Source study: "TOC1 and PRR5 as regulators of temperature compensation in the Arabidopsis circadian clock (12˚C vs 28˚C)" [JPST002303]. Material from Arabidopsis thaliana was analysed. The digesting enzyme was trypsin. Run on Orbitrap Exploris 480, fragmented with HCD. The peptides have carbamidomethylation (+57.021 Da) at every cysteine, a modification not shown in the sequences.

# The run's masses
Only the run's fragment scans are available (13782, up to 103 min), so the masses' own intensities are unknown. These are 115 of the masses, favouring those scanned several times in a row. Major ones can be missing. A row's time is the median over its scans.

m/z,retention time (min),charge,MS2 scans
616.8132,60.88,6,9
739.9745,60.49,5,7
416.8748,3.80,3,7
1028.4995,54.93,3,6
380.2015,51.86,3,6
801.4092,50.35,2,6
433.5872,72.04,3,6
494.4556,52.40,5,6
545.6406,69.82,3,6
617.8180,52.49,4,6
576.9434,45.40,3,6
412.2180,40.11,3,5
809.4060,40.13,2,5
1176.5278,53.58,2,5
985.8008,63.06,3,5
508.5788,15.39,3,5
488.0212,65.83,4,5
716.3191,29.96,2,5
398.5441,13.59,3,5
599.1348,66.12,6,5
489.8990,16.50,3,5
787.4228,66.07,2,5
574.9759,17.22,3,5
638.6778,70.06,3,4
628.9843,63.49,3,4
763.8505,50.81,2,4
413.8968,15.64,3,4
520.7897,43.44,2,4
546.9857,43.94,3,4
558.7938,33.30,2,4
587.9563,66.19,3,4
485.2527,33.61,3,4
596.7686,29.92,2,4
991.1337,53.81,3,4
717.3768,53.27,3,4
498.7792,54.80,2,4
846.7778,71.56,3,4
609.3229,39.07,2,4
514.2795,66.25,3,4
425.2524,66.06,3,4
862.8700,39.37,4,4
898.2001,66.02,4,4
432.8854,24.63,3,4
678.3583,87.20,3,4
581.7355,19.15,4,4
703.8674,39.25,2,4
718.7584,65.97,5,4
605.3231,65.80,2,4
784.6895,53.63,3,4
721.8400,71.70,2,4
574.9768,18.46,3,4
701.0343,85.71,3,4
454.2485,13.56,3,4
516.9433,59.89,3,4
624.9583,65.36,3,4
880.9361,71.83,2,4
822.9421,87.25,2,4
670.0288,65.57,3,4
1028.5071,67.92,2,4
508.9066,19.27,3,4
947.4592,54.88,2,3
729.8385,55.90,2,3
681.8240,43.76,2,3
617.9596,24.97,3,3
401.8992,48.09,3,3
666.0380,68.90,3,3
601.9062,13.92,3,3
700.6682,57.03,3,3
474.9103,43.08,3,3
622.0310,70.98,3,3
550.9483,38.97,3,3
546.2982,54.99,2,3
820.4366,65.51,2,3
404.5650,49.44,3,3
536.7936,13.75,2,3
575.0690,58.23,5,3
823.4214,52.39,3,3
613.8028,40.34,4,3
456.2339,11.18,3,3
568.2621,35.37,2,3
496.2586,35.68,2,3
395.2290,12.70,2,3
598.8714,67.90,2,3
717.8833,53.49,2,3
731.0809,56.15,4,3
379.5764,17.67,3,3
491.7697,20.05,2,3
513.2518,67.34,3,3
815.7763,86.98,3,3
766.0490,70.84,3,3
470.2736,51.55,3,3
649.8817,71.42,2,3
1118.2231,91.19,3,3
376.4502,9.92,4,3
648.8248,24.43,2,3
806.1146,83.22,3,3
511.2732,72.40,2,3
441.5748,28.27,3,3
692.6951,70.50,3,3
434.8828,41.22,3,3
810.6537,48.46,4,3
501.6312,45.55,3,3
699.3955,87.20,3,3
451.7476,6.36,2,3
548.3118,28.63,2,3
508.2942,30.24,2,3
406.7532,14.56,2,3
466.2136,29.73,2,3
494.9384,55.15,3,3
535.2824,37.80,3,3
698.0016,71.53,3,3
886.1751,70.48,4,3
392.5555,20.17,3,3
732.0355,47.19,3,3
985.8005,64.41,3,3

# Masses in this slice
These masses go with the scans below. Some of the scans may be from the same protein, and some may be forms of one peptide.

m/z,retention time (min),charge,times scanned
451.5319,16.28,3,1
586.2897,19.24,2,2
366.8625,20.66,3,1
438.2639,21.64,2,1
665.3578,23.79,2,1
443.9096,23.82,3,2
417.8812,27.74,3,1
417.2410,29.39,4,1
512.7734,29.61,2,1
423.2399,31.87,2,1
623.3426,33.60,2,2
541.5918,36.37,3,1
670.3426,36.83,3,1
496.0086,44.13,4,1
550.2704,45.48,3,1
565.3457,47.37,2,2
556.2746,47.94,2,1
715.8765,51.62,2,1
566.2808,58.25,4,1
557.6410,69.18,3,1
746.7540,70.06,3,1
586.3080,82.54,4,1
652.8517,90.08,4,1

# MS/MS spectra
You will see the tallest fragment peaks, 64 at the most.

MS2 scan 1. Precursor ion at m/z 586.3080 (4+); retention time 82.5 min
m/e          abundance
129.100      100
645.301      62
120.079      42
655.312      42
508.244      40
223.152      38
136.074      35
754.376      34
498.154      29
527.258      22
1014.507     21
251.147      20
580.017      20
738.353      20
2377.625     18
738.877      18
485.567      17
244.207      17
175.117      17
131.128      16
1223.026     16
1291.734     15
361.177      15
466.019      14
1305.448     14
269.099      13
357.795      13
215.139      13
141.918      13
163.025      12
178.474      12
ID: HIEFQVLADKFGNVVHFGER
Assignment confidence: strong
Protein: Biotin carboxylase, chloroplastic (CAC2, O04983)
Interpreted peaks: 120.079 = imm(F), 175.117 = y1, 223.152 = a2, 251.147 = b2, 361.177 = y3, 508.244 = y4, 527.258 = b4, 645.301 = y5, 655.312 = b5, 738.353 = y13++, 754.376 = b6, 1014.507 = y9

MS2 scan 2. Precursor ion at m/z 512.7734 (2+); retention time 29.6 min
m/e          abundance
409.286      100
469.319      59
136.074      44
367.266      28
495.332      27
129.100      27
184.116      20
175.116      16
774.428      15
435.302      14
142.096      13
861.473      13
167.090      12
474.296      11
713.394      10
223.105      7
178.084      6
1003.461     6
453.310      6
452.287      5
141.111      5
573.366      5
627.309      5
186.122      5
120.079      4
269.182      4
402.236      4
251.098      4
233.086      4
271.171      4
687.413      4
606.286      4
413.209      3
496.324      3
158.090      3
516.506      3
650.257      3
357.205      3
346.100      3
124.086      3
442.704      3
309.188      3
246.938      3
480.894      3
ID: YSSNVSLVR
Assignment confidence: very strong
Protein: Protein SUPPRESSOR OF PHYA-105 1 (SPA1, Q9SYX2)
Interpreted peaks: 136.074 = imm(Y), 158.090 = y1-NH3, 175.116 = y1, 223.105 = a2, 233.086 = b2-H2O, 251.098 = b2, 474.296 = y4, 573.366 = y5, 687.413 = y6, 774.428 = y7, 861.473 = y8

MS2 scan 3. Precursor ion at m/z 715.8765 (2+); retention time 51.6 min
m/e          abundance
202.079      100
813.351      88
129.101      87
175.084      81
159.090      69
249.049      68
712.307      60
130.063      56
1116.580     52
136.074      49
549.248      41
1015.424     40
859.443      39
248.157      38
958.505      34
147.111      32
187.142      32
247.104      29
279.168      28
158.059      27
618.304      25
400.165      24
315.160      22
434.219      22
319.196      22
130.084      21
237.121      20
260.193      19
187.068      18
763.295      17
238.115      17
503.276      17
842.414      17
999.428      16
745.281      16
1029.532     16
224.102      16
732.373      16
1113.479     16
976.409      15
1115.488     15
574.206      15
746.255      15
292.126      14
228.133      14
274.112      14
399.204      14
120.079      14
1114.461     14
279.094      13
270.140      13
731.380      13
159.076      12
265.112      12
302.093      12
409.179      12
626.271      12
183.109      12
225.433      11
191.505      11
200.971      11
ID: SNLSAVQIDQDLK
Assignment confidence: very strong
Protein: Magnesium-chelatase subunit ChlI-2, chloroplastic (CHLI2, Q5XF33)
Interpreted peaks: 129.101 = y1-H2O, 130.084 = y1-NH3, 147.111 = y1, 202.079 = b2, 260.193 = y2, 315.160 = b3, 503.276 = y4, 618.304 = y5, 731.380 = y6, 842.414 = y7-NH3, 859.443 = y7, 958.505 = y8, 1029.532 = y9, 1116.580 = y10

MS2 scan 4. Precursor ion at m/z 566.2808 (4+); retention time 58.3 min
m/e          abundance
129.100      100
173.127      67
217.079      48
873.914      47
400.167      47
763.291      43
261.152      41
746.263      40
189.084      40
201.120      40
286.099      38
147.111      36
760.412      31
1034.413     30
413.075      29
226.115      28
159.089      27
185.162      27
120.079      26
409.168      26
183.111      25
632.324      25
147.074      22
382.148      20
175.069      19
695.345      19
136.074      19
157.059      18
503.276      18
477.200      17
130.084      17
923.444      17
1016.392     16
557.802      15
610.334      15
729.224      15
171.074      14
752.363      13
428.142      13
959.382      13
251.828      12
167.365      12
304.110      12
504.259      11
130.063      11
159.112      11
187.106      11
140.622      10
ID: LSSEVGWNHYDTIKELENK
Assignment confidence: very strong
Protein: Large ribosomal subunit protein uL13z (RPL13AA, Q9SFU1)
Interpreted peaks: 129.100 = y1-H2O, 130.084 = y1-NH3, 136.074 = imm(Y), 147.111 = y1, 159.089 = imm(W), 173.127 = a2, 183.111 = b2-H2O, 201.120 = b2, 261.152 = y2, 286.099 = internal SSE-H2O, 304.110 = internal SSE, 503.276 = y4, 695.345 = y11++, 752.363 = y12++, 760.412 = y6, 873.914 = y14++, 923.444 = y15++

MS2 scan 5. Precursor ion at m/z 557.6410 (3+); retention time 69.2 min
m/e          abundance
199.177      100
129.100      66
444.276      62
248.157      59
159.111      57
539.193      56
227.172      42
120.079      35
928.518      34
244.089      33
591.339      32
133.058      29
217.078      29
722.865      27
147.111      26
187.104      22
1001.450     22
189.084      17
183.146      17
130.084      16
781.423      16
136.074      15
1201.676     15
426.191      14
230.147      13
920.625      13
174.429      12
ID: LLDQSSVSHLFPVTK
Assignment confidence: very strong
Protein: Proteasome subunit alpha type-6-B (PAA2, O81147)
Interpreted peaks: 120.079 = imm(F), 129.100 = y1-H2O, 130.084 = y1-NH3, 147.111 = y1, 159.111 = internal SV-CO, 187.104 = internal SV, 199.177 = a2, 227.172 = b2, 230.147 = y2-H2O, 244.089 = internal DQ, 248.157 = y2, 444.276 = y4, 591.339 = y5, 722.865 = y13++, 928.518 = y8

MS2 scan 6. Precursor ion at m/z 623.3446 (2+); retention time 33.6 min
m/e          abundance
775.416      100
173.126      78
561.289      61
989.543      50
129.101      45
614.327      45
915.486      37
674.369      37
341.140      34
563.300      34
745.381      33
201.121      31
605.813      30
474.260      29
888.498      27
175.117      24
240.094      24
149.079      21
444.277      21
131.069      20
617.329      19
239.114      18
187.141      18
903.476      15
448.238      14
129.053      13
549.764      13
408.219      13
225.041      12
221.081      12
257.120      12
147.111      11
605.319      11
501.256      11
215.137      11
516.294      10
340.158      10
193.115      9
ID: QQTLTISPTTR
Assignment confidence: very strong
Protein: Myosin-5 (XI-1, Q39160)
Interpreted peaks: 175.117 = y1, 240.094 = b2-NH3, 257.120 = b2, 340.158 = b3-H2O, 341.140 = b3-NH3, 474.260 = y4, 561.289 = y5, 614.327 = prec-H2O++, 674.369 = y6, 775.416 = y7, 888.498 = y8, 989.543 = y9

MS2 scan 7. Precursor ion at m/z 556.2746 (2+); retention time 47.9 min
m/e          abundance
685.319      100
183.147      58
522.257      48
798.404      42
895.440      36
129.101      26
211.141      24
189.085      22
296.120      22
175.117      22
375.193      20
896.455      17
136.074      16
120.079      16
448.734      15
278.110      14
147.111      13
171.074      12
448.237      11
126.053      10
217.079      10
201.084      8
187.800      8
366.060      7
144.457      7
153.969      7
ID: ESPLYFAER
Assignment confidence: very strong
Protein: Tryptophan synthase beta chain 1, chloroplastic (TSB1, P14671) (or a close relative)
Interpreted peaks: 120.079 = imm(F), 136.074 = imm(Y), 175.117 = y1, 183.147 = internal PL-CO, 189.085 = a2, 201.084 = internal AE, 211.141 = internal PL, 217.079 = b2, 296.120 = b3-H2O, 375.193 = y3, 448.237 = y7++, 522.257 = y4, 685.319 = y5, 798.404 = y6

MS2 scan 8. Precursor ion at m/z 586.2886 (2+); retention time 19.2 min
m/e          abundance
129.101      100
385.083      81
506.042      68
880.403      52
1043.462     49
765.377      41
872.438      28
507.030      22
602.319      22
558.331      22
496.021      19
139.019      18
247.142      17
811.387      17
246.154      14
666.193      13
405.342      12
ID: KYDYAVGEAR
Assignment confidence: very strong
Protein: Guanylate-binding family protein (GBPL3, F4KG14)
Interpreted peaks: 246.154 = y2, 602.319 = y6, 765.377 = y7, 880.403 = y8, 1043.462 = y9

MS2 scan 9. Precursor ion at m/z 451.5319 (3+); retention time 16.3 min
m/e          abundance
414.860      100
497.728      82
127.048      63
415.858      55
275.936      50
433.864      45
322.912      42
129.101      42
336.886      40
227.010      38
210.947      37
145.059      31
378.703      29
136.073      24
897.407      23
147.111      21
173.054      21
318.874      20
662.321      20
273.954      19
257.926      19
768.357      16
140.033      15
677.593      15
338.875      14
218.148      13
ID: GDDAPECDKFAK
Assignment confidence: very strong
Protein: Cytochrome c oxidase subunit 6b-1 (COX6B-1, Q9S7L9)
Interpreted peaks: 129.101 = y1-H2O, 145.059 = a2, 147.111 = y1, 173.054 = b2, 218.148 = y2, 497.728 = y8++, 768.357 = y6, 897.407 = y7

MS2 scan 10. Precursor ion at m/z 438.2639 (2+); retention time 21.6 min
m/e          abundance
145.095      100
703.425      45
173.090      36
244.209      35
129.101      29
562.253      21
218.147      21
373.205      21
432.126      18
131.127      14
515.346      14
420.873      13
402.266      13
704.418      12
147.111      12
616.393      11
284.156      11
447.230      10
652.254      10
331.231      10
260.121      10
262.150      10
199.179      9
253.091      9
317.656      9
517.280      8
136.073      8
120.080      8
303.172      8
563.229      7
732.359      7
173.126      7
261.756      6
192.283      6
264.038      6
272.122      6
ID: TASTLAIAK
Assignment confidence: very strong
Protein: T-complex protein 1 subunit eta (CCT7, Q9SF16)
Interpreted peaks: 129.101 = y1-H2O, 145.095 = a2, 147.111 = y1, 173.090 = b2, 218.147 = y2, 260.121 = b3, 331.231 = y3, 373.205 = internal ASTL, 402.266 = y4, 515.346 = y5, 616.393 = y6, 703.425 = y7

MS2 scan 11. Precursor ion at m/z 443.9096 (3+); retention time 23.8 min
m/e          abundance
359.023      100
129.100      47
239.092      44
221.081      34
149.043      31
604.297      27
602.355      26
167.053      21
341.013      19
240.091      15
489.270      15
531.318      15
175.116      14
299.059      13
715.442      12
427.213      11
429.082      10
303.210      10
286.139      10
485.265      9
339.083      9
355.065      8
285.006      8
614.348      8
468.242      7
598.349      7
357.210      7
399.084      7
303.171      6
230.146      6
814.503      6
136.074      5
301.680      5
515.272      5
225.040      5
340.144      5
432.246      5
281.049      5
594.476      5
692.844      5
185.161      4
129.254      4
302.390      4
ID: KIDQLQDSVQR
Assignment confidence: strong
Protein: Myosin-5 (XI-1, Q39160)
Interpreted peaks: 175.116 = y1, 303.171 = y2, 357.210 = b3, 468.242 = b4-NH3, 485.265 = b4, 489.270 = y4, 598.349 = b5, 604.297 = y5
Another precursor seems to contribute: TKEGVVLAVEKR, 3+, precursor 443.60. Ions: 230.146 = b2, 303.210 = y2, 515.272 = b5, 531.318 = y4, 602.355 = y5, 814.503 = y7

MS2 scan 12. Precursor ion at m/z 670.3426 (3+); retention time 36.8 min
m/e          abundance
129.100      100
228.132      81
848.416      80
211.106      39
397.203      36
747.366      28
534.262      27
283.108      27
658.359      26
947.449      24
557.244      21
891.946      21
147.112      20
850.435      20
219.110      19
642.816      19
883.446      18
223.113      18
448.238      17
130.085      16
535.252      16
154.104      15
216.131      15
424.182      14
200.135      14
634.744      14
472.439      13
ID: VQFSKETNNLTNVHSYK
Assignment confidence: strong
Protein: Large ribosomal subunit protein eL28z (RPL28A, O82204)
Interpreted peaks: 129.100 = y1-H2O, 130.085 = y1-NH3, 147.112 = y1, 200.135 = a2, 211.106 = b2-NH3, 216.131 = internal SK, 228.132 = b2, 397.203 = y3, 534.262 = y4, 747.366 = y6, 848.416 = y7, 850.435 = b15++

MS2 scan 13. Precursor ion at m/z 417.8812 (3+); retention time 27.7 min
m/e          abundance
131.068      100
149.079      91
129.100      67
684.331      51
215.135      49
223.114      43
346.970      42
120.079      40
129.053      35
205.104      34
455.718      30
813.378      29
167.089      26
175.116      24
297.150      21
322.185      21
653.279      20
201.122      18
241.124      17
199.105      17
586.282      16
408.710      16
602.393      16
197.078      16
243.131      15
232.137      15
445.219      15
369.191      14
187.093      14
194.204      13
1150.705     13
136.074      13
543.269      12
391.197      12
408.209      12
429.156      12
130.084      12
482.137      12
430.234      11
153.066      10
ID: EIVPESDIHGR
Assignment confidence: very strong
Protein: F13M7.22 protein (F13M7.22, Q9MAS8)
Interpreted peaks: 175.116 = y1, 215.135 = a2, 232.137 = y2, 243.131 = b2, 369.191 = y3, 429.156 = internal PESD, 455.718 = y8++, 684.331 = y6, 813.378 = y7

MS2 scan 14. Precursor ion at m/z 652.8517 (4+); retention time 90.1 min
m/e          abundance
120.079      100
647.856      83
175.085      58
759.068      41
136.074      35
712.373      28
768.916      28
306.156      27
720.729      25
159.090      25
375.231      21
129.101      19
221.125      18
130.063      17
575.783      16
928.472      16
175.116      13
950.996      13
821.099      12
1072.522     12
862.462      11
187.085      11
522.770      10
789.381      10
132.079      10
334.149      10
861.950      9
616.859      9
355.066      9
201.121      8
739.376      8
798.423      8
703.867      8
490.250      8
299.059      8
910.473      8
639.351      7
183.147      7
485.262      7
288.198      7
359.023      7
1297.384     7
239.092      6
ID: FWDLRAPWLEPLRGPNGLDLSR
Assignment confidence: strong
Protein: Photosystem II CP43 reaction center protein (psbC, P56778)
Interpreted peaks: 120.079 = imm(F), 159.090 = imm(W), 175.116 = y1, 201.121 = internal LS, 306.156 = a2, 334.149 = b2, 375.231 = y3, 490.250 = y4, 647.856 = y12++, 703.867 = y13-NH3++, 712.373 = y13++, 720.729 = y19+++, 759.068 = y20+++, 768.916 = y14++, 821.099 = y21+++, 861.950 = y15++, 910.473 = y16++, 928.472 = y9, 1072.522 = b8

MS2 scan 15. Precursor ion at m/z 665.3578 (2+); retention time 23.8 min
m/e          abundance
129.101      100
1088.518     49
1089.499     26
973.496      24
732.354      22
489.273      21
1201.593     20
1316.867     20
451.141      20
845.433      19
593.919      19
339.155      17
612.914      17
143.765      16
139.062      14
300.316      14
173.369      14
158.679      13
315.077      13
ID: KIDQLQDSVQR
Assignment confidence: very strong
Protein: Myosin-5 (XI-1, Q39160)
Interpreted peaks: 489.273 = y4, 732.354 = y6, 845.433 = y7, 973.496 = y8, 1088.518 = y9, 1201.593 = y10

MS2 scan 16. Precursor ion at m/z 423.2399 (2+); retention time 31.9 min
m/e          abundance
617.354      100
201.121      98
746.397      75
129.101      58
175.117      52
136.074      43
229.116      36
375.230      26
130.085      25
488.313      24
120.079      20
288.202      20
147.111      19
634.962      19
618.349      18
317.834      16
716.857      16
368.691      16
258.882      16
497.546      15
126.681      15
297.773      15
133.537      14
ID: VEELSLR
Assignment confidence: strong
Protein: Myosin-5 (XI-1, Q39160)
Interpreted peaks: 175.117 = y1, 201.121 = a2, 229.116 = b2, 288.202 = y2, 375.230 = y3, 488.313 = y4, 617.354 = y5, 746.397 = y6

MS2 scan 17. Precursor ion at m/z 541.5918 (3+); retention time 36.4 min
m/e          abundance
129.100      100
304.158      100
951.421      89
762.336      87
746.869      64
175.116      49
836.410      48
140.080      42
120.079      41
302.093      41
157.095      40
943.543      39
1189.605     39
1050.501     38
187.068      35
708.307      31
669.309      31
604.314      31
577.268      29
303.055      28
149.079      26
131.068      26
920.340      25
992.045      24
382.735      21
ID: VGEDATVDKMCLER
Assignment confidence: strong
Protein: Protein PLASTID TRANSCRIPTIONALLY ACTIVE 10 (PTAC10, F4JF21)
Interpreted peaks: 129.100 = a2, 157.095 = b2, 175.116 = y1, 187.068 = internal GE, 302.093 = internal GED, 304.158 = y2, 577.268 = y4, 669.309 = y11++, 708.307 = y5, 762.336 = y13++, 836.410 = y6, 951.421 = y7, 1050.501 = y8

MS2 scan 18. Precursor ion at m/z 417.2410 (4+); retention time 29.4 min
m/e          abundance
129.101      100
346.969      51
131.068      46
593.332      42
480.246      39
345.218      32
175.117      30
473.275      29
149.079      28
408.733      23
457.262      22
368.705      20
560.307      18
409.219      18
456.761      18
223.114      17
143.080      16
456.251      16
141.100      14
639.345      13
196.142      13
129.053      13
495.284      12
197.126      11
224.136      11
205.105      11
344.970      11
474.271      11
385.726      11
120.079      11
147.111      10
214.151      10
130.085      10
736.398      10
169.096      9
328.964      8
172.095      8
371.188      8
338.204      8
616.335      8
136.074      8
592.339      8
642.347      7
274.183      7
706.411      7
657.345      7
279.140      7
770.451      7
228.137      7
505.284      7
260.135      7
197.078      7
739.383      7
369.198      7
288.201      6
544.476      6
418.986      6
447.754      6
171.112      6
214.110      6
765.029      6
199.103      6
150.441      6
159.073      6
ID: AAKFPTKPAPPSQAVR
Assignment confidence: very strong
Protein: RGG repeats nuclear RNA binding protein C (RGGC, Q9LVT8)
Interpreted peaks: 120.079 = imm(F), 143.080 = b2, 175.117 = y1, 274.183 = y2, 345.218 = y3, 368.705 = y7-H2O++, 369.198 = y7-NH3++, 447.754 = b9-H2O++, 456.251 = y4-NH3, 456.761 = b9++, 473.275 = y4, 495.284 = internal PTKPA, 505.284 = b10++, 560.307 = y5, 592.339 = internal PTKPAP, 616.335 = b6, 639.345 = y6-H2O, 736.398 = y7-H2O

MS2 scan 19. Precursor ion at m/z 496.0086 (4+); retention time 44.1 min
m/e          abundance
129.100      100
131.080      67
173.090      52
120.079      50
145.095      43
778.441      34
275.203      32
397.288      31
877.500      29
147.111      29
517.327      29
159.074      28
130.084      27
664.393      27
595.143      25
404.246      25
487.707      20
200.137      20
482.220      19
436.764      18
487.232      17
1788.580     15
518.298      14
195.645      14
ID: ATSAGMKEQEAVNFLEKK
Assignment confidence: strong
Protein: Proteasome subunit alpha type-6-B (PAA2, O81147) (or a close relative)
Interpreted peaks: 120.079 = imm(F), 129.100 = y1-H2O, 130.084 = y1-NH3, 131.080 = internal SA-CO, 145.095 = a2, 147.111 = y1, 159.074 = internal SA, 173.090 = b2, 275.203 = y2, 404.246 = y3, 517.327 = y4, 664.393 = y5, 778.441 = y6, 877.500 = y7

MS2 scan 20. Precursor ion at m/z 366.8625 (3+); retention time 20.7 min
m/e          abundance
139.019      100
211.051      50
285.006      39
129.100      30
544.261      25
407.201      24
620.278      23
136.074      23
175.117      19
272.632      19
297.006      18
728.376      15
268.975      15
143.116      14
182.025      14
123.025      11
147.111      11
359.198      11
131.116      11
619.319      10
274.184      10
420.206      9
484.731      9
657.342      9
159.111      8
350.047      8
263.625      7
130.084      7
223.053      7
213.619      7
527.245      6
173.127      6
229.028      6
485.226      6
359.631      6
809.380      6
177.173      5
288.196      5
ID: LQEALHTMR
Assignment confidence: very strong
Protein: Myosin-5 (XI-1, Q39160)
Interpreted peaks: 175.117 = y1, 263.625 = y4-H2O++, 272.632 = y4++, 407.201 = y3, 420.206 = y7-H2O++, 484.731 = y8-NH3++, 544.261 = y4, 657.342 = y5, 728.376 = y6

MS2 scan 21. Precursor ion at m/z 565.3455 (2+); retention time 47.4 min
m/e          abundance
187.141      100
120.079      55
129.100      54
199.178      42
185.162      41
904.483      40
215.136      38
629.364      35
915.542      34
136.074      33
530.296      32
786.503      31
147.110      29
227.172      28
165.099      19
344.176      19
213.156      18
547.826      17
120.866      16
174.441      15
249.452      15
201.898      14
ID: no confident match

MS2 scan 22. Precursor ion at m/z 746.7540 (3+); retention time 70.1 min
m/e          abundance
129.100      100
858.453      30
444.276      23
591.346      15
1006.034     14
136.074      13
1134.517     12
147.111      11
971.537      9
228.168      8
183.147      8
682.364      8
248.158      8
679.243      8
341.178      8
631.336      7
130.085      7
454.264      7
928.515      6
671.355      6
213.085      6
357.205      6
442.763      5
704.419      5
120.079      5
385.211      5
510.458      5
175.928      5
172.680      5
Against scan 5, the neutral mass is about 567.34 Da heavier. The peaks in common include scan 5's y1, y2, y4, y5 and y8.
ID: KVPDKLLDQSSVSHLFPVTK
Assignment confidence: strong
Protein: Proteasome subunit alpha type-6-B (PAA2, O81147)
Interpreted peaks: 120.079 = imm(F), 129.100 = y1-H2O, 130.085 = y1-NH3, 147.111 = y1, 228.168 = b2, 248.158 = y2, 341.178 = internal PDK, 444.276 = y4, 454.264 = internal PDKL, 591.346 = y5, 682.364 = internal PDKLLD, 704.419 = y6, 928.515 = y8, 1006.034 = y18++

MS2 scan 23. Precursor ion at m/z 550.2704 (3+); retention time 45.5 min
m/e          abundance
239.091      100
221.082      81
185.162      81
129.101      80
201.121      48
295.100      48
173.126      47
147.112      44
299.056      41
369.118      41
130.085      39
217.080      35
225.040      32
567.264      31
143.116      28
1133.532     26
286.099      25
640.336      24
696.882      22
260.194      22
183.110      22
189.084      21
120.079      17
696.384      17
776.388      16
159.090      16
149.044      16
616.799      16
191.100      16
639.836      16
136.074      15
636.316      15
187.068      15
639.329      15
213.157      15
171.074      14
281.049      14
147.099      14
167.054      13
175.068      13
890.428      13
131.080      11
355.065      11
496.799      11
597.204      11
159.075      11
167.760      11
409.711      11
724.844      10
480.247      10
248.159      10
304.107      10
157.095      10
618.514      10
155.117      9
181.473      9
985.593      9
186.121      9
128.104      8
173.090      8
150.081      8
Against scan 4, this peptide measures about 613.30 Da lighter. Shared peaks include scan 4's b2 and y1. Shifted by that mass, divided by the ion's charge: scan 4's y14++ to 567.264 (y9++ here), y15++ to 616.799 (y10++ here).
ID: LSSEVGWNHYDTIK
Assignment confidence: very strong
Protein: Large ribosomal subunit protein uL13z (RPL13AA, Q9SFU1) (or a close relative)
Interpreted peaks: 129.101 = y1-H2O, 130.085 = y1-NH3, 136.074 = imm(Y), 147.112 = y1, 159.090 = imm(W), 173.126 = a2, 183.110 = b2-H2O, 201.121 = b2, 260.194 = y2, 567.264 = y9++, 616.799 = y10++, 639.329 = y5, 724.844 = y12++, 776.388 = y6, 890.428 = y7, 1133.532 = y9

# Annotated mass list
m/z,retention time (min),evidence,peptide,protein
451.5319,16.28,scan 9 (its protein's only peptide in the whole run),GDDAPECDKFAK,COX6B-1 (rests on one peptide)
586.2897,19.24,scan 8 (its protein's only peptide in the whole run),KYDYAVGEAR,GBPL3 (rests on one peptide)
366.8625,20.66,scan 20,LQEALHTMR,XI-1
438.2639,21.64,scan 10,TASTLAIAK,CCT7
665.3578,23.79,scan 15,KIDQLQDSVQR,XI-1
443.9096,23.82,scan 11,KIDQLQDSVQR,XI-1
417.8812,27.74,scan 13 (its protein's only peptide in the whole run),EIVPESDIHGR,F13M7.22 (rests on one peptide)
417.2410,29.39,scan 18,AAKFPTKPAPPSQAVR,RGGC
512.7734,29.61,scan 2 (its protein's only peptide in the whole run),YSSNVSLVR,SPA1 (rests on one peptide)
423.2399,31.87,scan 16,VEELSLR,XI-1
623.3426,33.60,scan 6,QQTLTISPTTR,XI-1
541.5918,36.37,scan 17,VGEDATVDKMCLER,PTAC10
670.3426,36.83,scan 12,VQFSKETNNLTNVHSYK,RPL28A
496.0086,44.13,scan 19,ATSAGMKEQEAVNFLEKK,PAA2 (or a close relative)
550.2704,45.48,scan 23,LSSEVGWNHYDTIK,RPL13AA (or a close relative)
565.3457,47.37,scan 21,unassigned,-
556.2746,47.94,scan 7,ESPLYFAER,TSB1 (or a close relative)
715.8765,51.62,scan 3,SNLSAVQIDQDLK,CHLI2
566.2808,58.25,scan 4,LSSEVGWNHYDTIKELENK,RPL13AA
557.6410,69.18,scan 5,LLDQSSVSHLFPVTK,PAA2
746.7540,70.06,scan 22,KVPDKLLDQSSVSHLFPVTK,PAA2
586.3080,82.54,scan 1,HIEFQVLADKFGNVVHFGER,CAC2
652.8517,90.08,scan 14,FWDLRAPWLEPLRGPNGLDLSR,psbC

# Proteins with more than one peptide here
- Scans 4 and 23: 2 peptides of Large ribosomal subunit protein uL13z (RPL13AA, Q9SFU1). These scans cover residues 146-164 of its 206 residues. 1 of the peptides could also come from a close relative.
- Scans 5, 19 and 22: 3 peptides of Proteasome subunit alpha type-6-B (PAA2, O81147). These scans cover residues 55-74 and 165-182 of its 246 residues. 1 of the peptides could also come from a close relative.
- Scans 6, 11, 15, 16 and 20: 4 peptides of Myosin-5 (XI-1, Q39160). These scans cover residues 895-901, 923-931, 1019-1029 and 1046-1056 of its 1520 residues.